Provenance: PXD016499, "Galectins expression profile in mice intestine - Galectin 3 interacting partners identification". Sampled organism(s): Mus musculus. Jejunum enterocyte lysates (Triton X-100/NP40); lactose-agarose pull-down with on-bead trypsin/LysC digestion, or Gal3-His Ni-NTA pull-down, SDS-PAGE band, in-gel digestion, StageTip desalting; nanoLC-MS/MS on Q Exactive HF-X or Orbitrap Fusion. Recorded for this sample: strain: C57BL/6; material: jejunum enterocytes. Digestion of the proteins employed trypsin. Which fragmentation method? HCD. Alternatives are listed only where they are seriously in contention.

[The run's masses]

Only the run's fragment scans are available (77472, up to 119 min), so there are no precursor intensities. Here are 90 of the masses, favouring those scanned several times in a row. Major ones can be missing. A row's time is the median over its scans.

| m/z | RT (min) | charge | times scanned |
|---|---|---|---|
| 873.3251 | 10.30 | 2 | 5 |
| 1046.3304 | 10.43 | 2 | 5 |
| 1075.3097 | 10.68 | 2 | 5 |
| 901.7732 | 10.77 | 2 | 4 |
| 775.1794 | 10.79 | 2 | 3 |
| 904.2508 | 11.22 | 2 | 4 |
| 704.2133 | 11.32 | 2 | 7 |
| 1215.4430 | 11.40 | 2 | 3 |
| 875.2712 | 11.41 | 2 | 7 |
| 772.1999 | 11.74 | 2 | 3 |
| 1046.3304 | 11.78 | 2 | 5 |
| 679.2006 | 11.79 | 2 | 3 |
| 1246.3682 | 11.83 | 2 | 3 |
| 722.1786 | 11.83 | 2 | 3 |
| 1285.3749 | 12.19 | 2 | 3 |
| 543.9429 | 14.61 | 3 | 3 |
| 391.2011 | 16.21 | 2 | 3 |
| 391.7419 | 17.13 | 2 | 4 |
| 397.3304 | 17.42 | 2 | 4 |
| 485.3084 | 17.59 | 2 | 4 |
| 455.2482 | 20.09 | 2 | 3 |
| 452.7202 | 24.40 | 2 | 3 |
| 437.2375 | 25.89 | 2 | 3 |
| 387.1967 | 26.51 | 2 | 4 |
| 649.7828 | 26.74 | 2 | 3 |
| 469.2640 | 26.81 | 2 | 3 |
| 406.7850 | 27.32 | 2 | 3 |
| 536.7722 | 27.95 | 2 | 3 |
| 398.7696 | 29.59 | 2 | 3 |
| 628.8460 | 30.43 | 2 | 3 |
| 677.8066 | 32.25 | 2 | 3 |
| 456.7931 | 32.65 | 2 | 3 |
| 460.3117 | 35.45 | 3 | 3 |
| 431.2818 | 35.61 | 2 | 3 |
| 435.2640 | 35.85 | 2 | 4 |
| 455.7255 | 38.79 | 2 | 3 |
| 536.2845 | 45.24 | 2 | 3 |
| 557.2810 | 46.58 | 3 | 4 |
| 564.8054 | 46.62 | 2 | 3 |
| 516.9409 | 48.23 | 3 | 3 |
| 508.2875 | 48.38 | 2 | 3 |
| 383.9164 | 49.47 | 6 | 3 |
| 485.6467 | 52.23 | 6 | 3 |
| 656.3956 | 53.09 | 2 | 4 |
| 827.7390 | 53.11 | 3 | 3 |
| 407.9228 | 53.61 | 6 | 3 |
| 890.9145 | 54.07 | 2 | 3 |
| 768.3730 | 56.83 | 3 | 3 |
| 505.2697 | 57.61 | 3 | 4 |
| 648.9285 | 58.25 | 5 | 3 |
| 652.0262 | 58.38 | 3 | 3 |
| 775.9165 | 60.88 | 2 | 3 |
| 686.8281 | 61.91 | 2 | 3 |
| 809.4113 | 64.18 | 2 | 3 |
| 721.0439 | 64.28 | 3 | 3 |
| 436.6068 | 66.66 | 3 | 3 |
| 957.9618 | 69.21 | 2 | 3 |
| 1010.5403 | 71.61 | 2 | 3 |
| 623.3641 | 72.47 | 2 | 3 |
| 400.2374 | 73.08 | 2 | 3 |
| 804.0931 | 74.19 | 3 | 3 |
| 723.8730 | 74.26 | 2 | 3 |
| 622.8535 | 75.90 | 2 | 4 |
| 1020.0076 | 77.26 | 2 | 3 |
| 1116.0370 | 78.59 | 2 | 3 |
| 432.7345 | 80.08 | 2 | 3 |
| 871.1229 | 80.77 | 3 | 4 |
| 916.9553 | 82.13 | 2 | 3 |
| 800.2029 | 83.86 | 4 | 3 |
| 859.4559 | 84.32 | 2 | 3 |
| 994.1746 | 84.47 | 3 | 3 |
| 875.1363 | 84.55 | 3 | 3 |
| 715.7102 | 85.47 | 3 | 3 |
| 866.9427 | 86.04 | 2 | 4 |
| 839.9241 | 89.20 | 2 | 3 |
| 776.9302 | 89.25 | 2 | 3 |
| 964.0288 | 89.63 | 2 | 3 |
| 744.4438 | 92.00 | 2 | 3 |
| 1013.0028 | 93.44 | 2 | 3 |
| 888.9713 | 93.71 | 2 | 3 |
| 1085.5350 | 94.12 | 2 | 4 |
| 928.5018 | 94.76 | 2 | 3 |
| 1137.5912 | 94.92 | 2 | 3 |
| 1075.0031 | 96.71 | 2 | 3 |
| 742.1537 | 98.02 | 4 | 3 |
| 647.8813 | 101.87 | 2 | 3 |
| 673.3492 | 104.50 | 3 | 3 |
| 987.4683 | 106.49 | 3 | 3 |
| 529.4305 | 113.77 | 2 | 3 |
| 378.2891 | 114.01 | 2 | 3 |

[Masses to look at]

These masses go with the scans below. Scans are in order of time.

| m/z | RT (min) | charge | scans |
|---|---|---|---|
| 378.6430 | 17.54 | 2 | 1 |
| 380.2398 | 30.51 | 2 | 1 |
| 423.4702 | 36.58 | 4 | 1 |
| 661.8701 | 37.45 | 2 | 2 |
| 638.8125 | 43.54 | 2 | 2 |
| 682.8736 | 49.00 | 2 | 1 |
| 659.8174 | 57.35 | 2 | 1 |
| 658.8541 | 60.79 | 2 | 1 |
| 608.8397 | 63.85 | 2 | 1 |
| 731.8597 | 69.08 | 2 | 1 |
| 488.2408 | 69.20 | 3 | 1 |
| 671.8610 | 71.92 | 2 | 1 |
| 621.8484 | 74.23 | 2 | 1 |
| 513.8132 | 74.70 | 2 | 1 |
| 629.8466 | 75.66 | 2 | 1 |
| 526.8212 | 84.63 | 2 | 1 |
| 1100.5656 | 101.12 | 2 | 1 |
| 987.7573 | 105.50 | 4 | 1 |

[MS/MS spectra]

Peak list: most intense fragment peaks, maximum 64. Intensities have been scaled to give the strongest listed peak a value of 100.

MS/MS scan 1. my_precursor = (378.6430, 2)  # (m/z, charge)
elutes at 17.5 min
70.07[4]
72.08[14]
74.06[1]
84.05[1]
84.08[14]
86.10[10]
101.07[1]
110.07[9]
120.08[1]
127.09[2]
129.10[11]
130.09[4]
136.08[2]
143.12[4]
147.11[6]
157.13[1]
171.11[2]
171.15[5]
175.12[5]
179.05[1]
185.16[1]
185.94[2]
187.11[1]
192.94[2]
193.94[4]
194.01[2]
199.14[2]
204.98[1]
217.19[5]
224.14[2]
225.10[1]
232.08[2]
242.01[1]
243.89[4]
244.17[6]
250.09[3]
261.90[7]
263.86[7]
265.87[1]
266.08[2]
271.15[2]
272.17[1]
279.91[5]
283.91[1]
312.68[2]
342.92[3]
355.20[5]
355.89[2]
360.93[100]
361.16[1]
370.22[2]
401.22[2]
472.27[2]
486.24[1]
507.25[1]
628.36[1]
Identified fragments: no assignments
Top candidate: no reliable match

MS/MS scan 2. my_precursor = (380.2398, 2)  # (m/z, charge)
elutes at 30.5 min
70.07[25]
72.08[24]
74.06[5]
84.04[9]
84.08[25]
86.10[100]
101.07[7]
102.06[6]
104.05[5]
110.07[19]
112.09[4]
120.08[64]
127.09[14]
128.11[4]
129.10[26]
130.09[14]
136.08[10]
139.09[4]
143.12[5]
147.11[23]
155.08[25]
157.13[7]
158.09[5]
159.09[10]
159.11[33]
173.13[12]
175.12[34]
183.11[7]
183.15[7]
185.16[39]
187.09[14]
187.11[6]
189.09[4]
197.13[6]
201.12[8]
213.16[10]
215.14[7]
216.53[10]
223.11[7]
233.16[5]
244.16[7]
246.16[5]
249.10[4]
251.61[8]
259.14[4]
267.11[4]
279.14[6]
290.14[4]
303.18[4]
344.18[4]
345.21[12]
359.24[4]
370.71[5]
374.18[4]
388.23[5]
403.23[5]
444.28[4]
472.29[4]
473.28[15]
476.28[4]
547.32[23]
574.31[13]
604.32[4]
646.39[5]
Identified fragments:
175.12,y1
476.28,y4
547.32,y5
646.39,y6
213.16,b2
158.09,y1-17
259.14,y2-17
185.16,a2
72.08,imm V
74.06,imm T
86.10,imm L/I
112.09,imm R-17
Top candidate: IVASITR 0.95

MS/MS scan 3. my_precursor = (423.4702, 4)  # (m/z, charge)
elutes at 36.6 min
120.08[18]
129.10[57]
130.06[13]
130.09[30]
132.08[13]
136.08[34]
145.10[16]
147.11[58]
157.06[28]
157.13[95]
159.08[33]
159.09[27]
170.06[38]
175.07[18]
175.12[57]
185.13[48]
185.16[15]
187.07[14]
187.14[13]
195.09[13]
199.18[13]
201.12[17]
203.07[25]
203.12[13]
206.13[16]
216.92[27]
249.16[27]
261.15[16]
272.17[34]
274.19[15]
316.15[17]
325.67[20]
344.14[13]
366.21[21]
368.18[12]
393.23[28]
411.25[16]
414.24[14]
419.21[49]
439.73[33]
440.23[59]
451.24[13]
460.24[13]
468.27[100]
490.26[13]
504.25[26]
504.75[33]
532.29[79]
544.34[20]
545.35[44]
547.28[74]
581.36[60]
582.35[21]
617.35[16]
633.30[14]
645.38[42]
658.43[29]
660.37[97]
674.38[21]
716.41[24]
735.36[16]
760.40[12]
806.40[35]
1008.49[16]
Identified fragments:
147.11,y1
261.15,y2
366.21,y6^2
439.73,y7^2
504.25,y8^2
129.10,y1-18
130.09,y1-17
419.21,precursor-17^4
Top candidate: LQGQEKEM[Oxidation]RSQVNK 0.90

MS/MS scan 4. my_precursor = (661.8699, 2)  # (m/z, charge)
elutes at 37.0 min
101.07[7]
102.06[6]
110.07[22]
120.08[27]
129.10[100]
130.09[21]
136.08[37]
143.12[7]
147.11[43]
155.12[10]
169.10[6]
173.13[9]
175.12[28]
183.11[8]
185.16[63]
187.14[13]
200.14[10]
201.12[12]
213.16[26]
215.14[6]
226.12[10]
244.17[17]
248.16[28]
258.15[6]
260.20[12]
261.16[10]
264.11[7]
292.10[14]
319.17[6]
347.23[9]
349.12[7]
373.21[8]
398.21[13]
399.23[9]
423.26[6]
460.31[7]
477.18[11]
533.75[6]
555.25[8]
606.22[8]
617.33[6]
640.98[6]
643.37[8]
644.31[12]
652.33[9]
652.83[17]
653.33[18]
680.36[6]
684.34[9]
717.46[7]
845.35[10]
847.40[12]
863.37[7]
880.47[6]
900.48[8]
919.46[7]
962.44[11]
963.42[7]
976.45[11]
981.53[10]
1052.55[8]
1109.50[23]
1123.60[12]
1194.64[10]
Identified fragments:
147.11,y1
260.20,y2
423.26,y3
680.36,y5
880.47,y7
981.53,y8
1052.55,y9
1123.60,y10
1194.64,y11
200.14,b2
643.37,b7
900.48,b9
129.10,y1-18
130.09,y1-17
183.11,b2-17
373.21,int ATTV
101.07,imm Q
102.06,imm E
136.08,imm Y
Top candidate: KAAATTVQEYLK 0.99

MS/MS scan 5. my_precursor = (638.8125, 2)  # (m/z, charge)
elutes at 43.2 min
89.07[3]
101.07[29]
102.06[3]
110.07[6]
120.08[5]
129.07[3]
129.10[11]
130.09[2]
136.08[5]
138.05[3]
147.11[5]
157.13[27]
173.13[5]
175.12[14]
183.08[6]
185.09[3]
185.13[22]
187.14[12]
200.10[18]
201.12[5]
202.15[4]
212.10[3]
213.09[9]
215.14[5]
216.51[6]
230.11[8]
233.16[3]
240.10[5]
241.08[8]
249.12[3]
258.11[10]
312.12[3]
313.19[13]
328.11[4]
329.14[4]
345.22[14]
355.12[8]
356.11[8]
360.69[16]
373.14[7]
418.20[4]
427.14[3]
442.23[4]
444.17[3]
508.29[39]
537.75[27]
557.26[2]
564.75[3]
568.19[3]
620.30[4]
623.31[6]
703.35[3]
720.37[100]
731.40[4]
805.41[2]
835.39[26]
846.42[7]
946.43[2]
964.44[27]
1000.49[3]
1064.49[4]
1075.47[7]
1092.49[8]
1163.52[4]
Identified fragments:
175.12,y1
345.22,y3
508.29,y4
623.31,y5
720.37,y6
360.69,y6^2
835.39,y7
418.20,y7^2
964.44,y8
1092.49,y9
1163.52,y10
185.13,b2
313.19,b3
442.23,b4
557.26,b5
703.35,y6-17
946.43,y8-18
1075.47,y9-17
537.75,y9-18^2
157.13,a2
185.09,int DP-28
200.10,int AQ
213.09,int DP
230.11,int QE-28
240.10,int QE-18
258.11,int QE
328.11,int DPD
329.14,int AQE
355.12,int QED-18
373.14,int QED
444.17,int AQED
101.07,imm Q
102.06,imm E
136.08,imm Y
Top candidate: LAQEDPDYGLR 0.99

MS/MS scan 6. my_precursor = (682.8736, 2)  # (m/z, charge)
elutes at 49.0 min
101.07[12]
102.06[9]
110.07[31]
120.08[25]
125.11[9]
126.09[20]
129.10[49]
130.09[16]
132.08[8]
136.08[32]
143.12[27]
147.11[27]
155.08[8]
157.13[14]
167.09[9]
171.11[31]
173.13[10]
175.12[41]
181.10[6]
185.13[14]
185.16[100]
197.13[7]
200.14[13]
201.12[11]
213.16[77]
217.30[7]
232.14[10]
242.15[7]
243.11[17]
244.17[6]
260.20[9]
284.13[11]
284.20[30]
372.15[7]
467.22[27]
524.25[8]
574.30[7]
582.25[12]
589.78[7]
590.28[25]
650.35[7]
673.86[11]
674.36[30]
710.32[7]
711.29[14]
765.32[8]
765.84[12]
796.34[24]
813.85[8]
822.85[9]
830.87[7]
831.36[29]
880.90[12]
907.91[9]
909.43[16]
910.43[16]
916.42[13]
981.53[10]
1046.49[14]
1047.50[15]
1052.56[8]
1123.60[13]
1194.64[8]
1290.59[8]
Compared with scan 4, the neutral mass is about 42.01 Da heavier. Shared peaks include that scan's y1, y2, y8, y9, y10 and y11. Moved by the same mass: scan 4's b2 to 242.15.
Identified fragments:
147.11,y1
260.20,y2
981.53,y8
1052.56,y9
1123.60,y10
1194.64,y11
171.11,b1
242.15,b2
129.10,y1-18
130.09,y1-17
143.12,a1
674.36,precursor-17^2
101.07,imm Q
102.06,imm E
136.08,imm Y
Top candidate: [Acetyl]-KAAATTVQEYLK 0.75

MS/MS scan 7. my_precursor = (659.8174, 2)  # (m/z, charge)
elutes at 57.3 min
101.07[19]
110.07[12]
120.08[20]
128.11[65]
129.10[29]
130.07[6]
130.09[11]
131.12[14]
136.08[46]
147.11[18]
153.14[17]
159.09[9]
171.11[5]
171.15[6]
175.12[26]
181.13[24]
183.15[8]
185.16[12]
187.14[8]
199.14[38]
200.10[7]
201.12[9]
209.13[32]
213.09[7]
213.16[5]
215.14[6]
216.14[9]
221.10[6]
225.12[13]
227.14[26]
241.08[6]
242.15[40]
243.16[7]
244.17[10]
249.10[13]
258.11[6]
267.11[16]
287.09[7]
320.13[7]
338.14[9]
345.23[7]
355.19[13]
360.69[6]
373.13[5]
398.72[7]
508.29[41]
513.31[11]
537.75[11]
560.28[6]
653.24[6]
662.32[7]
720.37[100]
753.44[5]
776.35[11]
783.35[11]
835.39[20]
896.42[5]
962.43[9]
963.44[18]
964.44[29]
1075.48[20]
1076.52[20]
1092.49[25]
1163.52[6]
Compared with scan 5, the neutral mass is about 42.01 Da heavier. Recurring here: that scan's y1, y3, y4, y6, y6^2, y7, y8 and y9. Shifted by that mass: that scan's b2 to 227.14, b3 to 355.19.
Identified fragments:
175.12,y1
345.23,y3
508.29,y4
720.37,y6
360.69,y6^2
835.39,y7
964.44,y8
1092.49,y9
227.14,b2
355.19,b3
537.75,y9-18^2
209.13,b2-18
128.11,a1
199.14,a2
171.11,int GL
200.10,int AQ
213.09,int DP
258.11,int QE
373.13,int QED
101.07,imm Q
136.08,imm Y
Top candidate: [Acetyl]-LAQEDPDYGLR 0.85

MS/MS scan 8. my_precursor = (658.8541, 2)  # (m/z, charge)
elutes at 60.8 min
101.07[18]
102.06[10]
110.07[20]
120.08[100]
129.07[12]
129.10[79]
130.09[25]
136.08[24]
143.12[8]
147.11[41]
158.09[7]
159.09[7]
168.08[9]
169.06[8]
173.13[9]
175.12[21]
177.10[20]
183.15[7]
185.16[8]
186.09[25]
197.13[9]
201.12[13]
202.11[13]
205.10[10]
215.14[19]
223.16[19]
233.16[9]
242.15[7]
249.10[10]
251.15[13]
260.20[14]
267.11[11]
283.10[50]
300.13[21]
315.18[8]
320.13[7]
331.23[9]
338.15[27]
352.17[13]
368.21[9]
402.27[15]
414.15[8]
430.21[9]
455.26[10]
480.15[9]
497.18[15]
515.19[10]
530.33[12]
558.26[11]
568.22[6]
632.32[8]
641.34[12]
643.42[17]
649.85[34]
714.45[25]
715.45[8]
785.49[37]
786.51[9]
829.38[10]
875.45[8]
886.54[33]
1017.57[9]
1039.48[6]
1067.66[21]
Identified fragments:
147.11,y1
260.20,y2
331.23,y3
402.27,y4
530.33,y5
643.42,y6
714.45,y7
785.49,y8
886.54,y9
1017.57,y10
186.09,b2
300.13,b3
129.10,y1-18
130.09,y1-17
168.08,b2-18
169.06,b2-17
283.10,b3-17
414.15,b4-17
515.19,b5-17
101.07,a1
158.09,a2
649.85,precursor-18^2
Top candidate: QGNMTAALQAALK 0.99

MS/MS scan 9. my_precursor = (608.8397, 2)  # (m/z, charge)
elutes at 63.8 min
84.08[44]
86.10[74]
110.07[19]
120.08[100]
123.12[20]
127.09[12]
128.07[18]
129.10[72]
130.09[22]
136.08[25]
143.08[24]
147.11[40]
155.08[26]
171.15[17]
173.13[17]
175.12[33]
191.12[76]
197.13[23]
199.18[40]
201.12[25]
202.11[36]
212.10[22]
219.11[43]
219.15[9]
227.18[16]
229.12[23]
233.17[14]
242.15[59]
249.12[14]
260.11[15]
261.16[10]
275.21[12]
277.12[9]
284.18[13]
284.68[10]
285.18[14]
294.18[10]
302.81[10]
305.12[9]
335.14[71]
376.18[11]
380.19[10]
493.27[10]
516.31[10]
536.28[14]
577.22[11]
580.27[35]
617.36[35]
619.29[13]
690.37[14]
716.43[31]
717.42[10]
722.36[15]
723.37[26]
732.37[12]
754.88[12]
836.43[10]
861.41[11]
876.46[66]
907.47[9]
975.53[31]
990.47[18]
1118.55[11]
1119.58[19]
Identified fragments:
175.12,y1
516.31,y4
617.36,y5
716.43,y6
876.46,y7
975.53,y8
143.08,b2
242.15,b3
86.10,imm L/I
Top candidate: AAVVC[Carbamidomethyl]VTLLDR 0.99

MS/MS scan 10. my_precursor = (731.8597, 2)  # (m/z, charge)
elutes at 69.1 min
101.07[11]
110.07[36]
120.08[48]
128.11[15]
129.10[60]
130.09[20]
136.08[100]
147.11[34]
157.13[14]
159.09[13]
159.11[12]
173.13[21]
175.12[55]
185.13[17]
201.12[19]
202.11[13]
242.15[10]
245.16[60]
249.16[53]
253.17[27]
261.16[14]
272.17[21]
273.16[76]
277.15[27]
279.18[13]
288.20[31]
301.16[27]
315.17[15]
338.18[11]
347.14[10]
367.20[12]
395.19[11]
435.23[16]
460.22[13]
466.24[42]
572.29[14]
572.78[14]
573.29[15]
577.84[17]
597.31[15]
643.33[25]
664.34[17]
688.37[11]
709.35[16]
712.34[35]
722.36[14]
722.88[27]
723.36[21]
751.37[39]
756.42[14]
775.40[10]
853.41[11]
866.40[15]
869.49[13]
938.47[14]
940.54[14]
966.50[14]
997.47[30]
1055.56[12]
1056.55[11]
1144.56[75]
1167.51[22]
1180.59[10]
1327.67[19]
Identified fragments:
175.12,y1
338.18,y2
466.24,y3
751.37,y6
866.40,y7
1167.51,y9
597.31,b4
712.34,b5
997.47,b8
279.18,b2-17
101.07,imm Q
136.08,imm Y
159.09,imm W
Top candidate: [Delta:H(2)C(2)]-IRWDDGLDQYR 0.85

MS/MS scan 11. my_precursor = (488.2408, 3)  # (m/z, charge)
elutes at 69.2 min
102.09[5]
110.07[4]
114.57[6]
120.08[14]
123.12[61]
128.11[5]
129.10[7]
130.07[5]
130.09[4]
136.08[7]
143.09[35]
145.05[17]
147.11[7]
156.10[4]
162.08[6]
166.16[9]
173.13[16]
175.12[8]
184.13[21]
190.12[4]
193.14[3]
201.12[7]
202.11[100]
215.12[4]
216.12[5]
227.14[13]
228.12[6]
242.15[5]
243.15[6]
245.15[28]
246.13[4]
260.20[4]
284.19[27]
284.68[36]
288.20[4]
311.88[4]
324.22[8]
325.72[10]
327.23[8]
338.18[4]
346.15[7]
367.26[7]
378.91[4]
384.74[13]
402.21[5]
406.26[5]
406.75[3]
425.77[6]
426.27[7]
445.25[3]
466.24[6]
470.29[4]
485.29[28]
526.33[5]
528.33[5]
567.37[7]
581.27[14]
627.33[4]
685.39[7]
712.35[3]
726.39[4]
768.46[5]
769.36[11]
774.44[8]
Identified fragments: no assignments
Top candidate: unknown

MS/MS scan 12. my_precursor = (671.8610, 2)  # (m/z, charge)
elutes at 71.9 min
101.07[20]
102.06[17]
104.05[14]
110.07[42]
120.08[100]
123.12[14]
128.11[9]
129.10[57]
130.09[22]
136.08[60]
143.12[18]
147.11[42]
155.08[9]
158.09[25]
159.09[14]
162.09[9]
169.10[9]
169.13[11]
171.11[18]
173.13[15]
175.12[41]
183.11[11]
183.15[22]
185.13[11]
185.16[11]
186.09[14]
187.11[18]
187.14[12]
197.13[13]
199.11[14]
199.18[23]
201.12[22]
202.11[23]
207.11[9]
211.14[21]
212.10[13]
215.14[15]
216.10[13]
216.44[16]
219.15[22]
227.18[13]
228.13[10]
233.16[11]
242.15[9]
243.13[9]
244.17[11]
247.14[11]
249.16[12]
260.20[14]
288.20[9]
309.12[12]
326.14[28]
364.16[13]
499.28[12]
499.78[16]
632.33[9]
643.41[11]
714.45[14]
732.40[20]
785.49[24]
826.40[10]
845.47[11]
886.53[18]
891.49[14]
Compared with scan 8, this peptide measures about 26.01 Da heavier. Shared peaks include scan 8's y1, y2, y6, y7, y8 and y9. Shifted by that mass: that scan's b2 to 212.10, b3 to 326.14.
Identified fragments:
147.11,y1
260.20,y2
643.41,y6
714.45,y7
785.49,y8
886.53,y9
155.08,b1
212.10,b2
326.14,b3
129.10,y1-18
130.09,y1-17
309.12,b3-17
101.07,imm Q
104.05,imm M
Top candidate: [Delta:H(2)C(2)]-QGNMTAALQAALK 0.90

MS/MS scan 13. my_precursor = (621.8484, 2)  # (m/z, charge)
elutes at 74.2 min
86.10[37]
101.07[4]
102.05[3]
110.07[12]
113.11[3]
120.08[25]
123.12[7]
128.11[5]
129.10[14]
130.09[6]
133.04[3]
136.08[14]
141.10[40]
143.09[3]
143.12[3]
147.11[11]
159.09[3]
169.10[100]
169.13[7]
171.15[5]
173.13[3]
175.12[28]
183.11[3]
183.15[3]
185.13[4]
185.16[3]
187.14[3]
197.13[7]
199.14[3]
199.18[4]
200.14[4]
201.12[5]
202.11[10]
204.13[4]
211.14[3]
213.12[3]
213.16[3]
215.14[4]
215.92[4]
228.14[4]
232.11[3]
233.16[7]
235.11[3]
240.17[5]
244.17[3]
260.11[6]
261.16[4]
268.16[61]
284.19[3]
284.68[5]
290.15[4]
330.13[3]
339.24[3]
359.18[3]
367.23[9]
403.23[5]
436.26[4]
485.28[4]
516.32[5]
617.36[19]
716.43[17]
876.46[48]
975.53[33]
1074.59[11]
Relative to scan 9, this peptide measures about 26.02 Da heavier. The peaks in common include scan 9's y1, y4, y5, y6, y7 and y8. Shifted by that mass: that scan's b2 to 169.10, b3 to 268.16.
Identified fragments:
175.12,y1
290.15,y2
403.23,y3
516.32,y4
617.36,y5
716.43,y6
876.46,y7
975.53,y8
1074.59,y9
169.10,b2
268.16,b3
367.23,b4
141.10,a2
240.17,a3
339.24,a4
171.15,int VV-28
173.13,int VT-28
183.11,int VT-18
187.14,int TL-28
197.13,int TL-18
199.14,int VV
201.12,int VT
215.14,int TL
232.11,int VC[Carbamidomethyl]-28
260.11,int VC[Carbamidomethyl]
359.18,int VVC[Carbamidomethyl]
86.10,imm L/I
133.04,imm C(cam)
Top candidate: [Delta:H(2)C(2)]-AAVVC[Carbamidomethyl]VTLLDR 0.85

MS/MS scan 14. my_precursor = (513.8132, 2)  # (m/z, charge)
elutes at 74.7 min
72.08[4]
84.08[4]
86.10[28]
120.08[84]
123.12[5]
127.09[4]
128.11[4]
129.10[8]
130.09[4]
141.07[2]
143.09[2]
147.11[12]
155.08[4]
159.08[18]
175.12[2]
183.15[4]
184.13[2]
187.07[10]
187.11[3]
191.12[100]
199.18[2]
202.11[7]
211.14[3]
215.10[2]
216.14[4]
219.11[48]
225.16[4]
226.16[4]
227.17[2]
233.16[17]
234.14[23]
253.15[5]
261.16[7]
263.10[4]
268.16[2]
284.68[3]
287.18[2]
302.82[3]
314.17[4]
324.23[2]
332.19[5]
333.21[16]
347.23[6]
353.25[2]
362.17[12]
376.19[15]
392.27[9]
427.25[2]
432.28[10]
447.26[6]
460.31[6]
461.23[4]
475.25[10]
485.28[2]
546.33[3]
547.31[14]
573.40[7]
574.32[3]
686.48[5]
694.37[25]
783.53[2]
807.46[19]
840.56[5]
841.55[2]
Identified fragments:
147.11,y1
347.23,y3
460.31,y4
573.40,y5
686.48,y6
783.53,y7
392.27,y7^2
840.56,y8
187.07,b2
129.10,y1-18
130.09,y1-17
159.08,a2
84.08,imm K-17
86.10,imm L/I
Top candidate: DAGPLLISLK 0.95
Likely interfering peptide: AFLFDVVSK/2 at m/z 513.29, with b2 219.11, y2 234.14, b3 332.19, y3 333.21, y4 432.28, y5 547.31, y6 694.37, y7 807.46

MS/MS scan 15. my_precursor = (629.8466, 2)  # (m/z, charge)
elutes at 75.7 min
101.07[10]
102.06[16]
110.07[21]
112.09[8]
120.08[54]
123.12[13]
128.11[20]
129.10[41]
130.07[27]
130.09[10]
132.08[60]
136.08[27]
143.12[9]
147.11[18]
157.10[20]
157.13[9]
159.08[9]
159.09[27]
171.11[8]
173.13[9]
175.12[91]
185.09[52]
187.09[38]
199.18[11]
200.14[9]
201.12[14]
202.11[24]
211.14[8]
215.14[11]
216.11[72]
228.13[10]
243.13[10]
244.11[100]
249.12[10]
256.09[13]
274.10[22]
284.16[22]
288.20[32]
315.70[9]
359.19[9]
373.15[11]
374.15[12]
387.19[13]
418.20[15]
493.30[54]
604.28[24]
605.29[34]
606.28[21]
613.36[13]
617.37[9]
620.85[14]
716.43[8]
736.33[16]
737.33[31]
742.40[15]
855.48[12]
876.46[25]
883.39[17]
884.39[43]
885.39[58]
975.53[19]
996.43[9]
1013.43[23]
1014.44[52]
Against scan 9, the neutral mass is about 42.01 Da heavier. Recurring here: scan 9's y1, y5, y6, y7 and y8. Shifted by that mass: scan 9's b2 to 185.09, b3 to 284.16.
Identified fragments:
175.12,y1
617.37,y5
716.43,y6
876.46,y7
975.53,y8
185.09,b2
284.16,b3
157.10,a2
620.85,precursor-18^2
112.09,imm R-17
Top candidate: [Acetyl]-AAVVC[Carbamidomethyl]VTLLDR 0.80

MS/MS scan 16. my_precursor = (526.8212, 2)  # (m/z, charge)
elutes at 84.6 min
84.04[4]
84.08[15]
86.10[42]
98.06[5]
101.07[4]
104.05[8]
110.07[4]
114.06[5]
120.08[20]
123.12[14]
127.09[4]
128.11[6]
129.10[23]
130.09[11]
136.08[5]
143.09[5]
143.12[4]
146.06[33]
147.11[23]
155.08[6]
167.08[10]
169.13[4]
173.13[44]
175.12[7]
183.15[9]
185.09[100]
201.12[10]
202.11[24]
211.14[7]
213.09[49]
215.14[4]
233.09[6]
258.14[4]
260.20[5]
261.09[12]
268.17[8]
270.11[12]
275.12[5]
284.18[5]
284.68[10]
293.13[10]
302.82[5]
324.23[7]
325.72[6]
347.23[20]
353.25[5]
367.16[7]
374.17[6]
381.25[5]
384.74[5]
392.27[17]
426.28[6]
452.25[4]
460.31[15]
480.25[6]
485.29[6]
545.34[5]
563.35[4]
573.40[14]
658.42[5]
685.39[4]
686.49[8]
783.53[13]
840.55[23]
Against scan 14, the neutral mass is about 26.02 Da heavier. Recurring here: that scan's y1, y3, y4, y5, y7, y7^2 and y8. Moved by the same mass: that scan's b2 to 213.09.
Identified fragments:
147.11,y1
260.20,y2
347.23,y3
460.31,y4
573.40,y5
783.53,y7
392.27,y7^2
840.55,y8
213.09,b2
270.11,b3
367.16,b4
480.25,b5
129.10,y1-18
130.09,y1-17
114.06,a1
185.09,a2
452.25,a5
127.09,int GP-28
155.08,int GP
173.13,int IS-28
183.15,int PL-28
201.12,int IS
211.14,int PL
268.17,int GPL
324.23,int PLL
381.25,int GPLL
84.08,imm K-17
86.10,imm L/I
Top candidate: [Delta:H(2)C(2)]-DAGPLLISLK 0.85

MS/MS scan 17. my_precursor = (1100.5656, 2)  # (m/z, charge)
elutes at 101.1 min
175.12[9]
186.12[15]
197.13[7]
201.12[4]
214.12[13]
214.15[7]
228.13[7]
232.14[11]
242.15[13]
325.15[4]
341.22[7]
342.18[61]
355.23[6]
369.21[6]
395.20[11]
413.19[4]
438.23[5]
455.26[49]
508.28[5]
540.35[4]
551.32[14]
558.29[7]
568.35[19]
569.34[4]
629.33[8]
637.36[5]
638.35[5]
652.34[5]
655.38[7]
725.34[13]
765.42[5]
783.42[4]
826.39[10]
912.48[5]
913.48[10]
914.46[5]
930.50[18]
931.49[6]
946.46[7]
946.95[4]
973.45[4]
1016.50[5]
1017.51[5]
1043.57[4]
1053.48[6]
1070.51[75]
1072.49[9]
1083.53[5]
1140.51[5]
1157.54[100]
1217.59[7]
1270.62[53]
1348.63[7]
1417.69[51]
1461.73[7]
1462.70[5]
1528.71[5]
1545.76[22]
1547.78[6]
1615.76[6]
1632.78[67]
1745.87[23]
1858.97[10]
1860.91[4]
Identified fragments:
175.12,y1
232.14,y2
395.20,y3
508.28,y4
725.34,y6
826.39,y7
973.45,y8
1070.51,y9
1157.54,y10
1270.62,y11
1417.69,y12
1545.76,y13
1632.78,y14
1745.87,y15
214.12,b2
342.18,b3
455.26,b4
568.35,b5
655.38,b6
930.50,b8
1053.48,y9-17
1140.51,y10-17
1528.71,y13-17
1615.76,y14-17
325.15,b3-17
438.23,b4-17
551.32,b5-17
638.35,b6-17
913.48,b8-17
186.12,a2
540.35,a5
201.12,int LS
214.15,int QL-28
228.13,int VQ
242.15,int QL
341.22,int VQL
355.23,int QLL
Top candidate: NVQLLSQFISPFTGC[Carbamidomethyl]IYGR 0.99

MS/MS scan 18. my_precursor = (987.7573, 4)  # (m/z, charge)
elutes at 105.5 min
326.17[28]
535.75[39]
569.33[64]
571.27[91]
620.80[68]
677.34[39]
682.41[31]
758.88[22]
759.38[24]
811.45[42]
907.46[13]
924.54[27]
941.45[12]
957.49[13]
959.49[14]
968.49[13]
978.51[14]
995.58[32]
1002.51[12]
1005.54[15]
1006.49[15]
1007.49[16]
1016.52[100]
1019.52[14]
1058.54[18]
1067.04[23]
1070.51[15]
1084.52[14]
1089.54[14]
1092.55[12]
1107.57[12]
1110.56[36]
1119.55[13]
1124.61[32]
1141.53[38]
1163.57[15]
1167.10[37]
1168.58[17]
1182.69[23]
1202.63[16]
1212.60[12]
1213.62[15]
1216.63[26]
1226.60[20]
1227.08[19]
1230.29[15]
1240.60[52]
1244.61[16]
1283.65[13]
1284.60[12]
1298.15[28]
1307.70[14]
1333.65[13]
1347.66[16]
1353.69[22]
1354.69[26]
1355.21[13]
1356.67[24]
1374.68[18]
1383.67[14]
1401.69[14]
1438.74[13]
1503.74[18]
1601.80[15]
Identified fragments:
1089.54,y9
1202.63,y10
1374.68,y12
1601.80,y14
1016.52,y18^2
1067.04,y19^2
1110.56,y20^2
1167.10,y21^2
1216.63,y22^2
1298.15,y23^2
1354.69,y24^2
941.45,b8
1070.51,b9
535.75,b9^2
1141.53,b10
571.27,b10^2
1240.60,b11
620.80,b11^2
1353.69,b12
677.34,b12^2
758.88,b13^2
1356.67,y12-18
959.49,y17-17^2
1007.49,y18-18^2
1058.54,y19-17^2
1212.60,a11
759.38,b13^2 isotope
Top candidate: C[Carbamidomethyl]LRPEDVAEAVIYVLSTPPHVQVGDIQMRPTEQVT 0.90

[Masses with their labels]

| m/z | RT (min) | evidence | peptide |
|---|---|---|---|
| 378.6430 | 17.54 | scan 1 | not assigned |
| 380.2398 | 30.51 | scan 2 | IVASITR |
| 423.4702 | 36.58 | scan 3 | LQGQEKEM[Oxidation]RSQVNK |
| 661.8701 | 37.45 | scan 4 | KAAATTVQEYLK |
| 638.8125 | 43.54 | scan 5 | LAQEDPDYGLR |
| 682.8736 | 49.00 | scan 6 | [Acetyl]-KAAATTVQEYLK (uncertain) |
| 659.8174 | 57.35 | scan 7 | [Acetyl]-LAQEDPDYGLR |
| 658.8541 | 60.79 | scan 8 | QGNMTAALQAALK |
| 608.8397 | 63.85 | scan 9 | AAVVC[Carbamidomethyl]VTLLDR |
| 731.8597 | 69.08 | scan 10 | [Delta:H(2)C(2)]-IRWDDGLDQYR |
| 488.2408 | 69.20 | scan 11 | not assigned |
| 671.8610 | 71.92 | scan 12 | [Delta:H(2)C(2)]-QGNMTAALQAALK |
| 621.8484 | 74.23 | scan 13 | [Delta:H(2)C(2)]-AAVVC[Carbamidomethyl]VTLLDR |
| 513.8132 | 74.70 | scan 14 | DAGPLLISLK |
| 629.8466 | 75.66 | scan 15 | [Acetyl]-AAVVC[Carbamidomethyl]VTLLDR (uncertain) |
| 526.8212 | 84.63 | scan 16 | [Delta:H(2)C(2)]-DAGPLLISLK |
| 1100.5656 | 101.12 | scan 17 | NVQLLSQFISPFTGC[Carbamidomethyl]IYGR |
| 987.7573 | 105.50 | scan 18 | C[Carbamidomethyl]LRPEDVAEAVIYVLSTPPHVQVGDIQMRPTEQVT |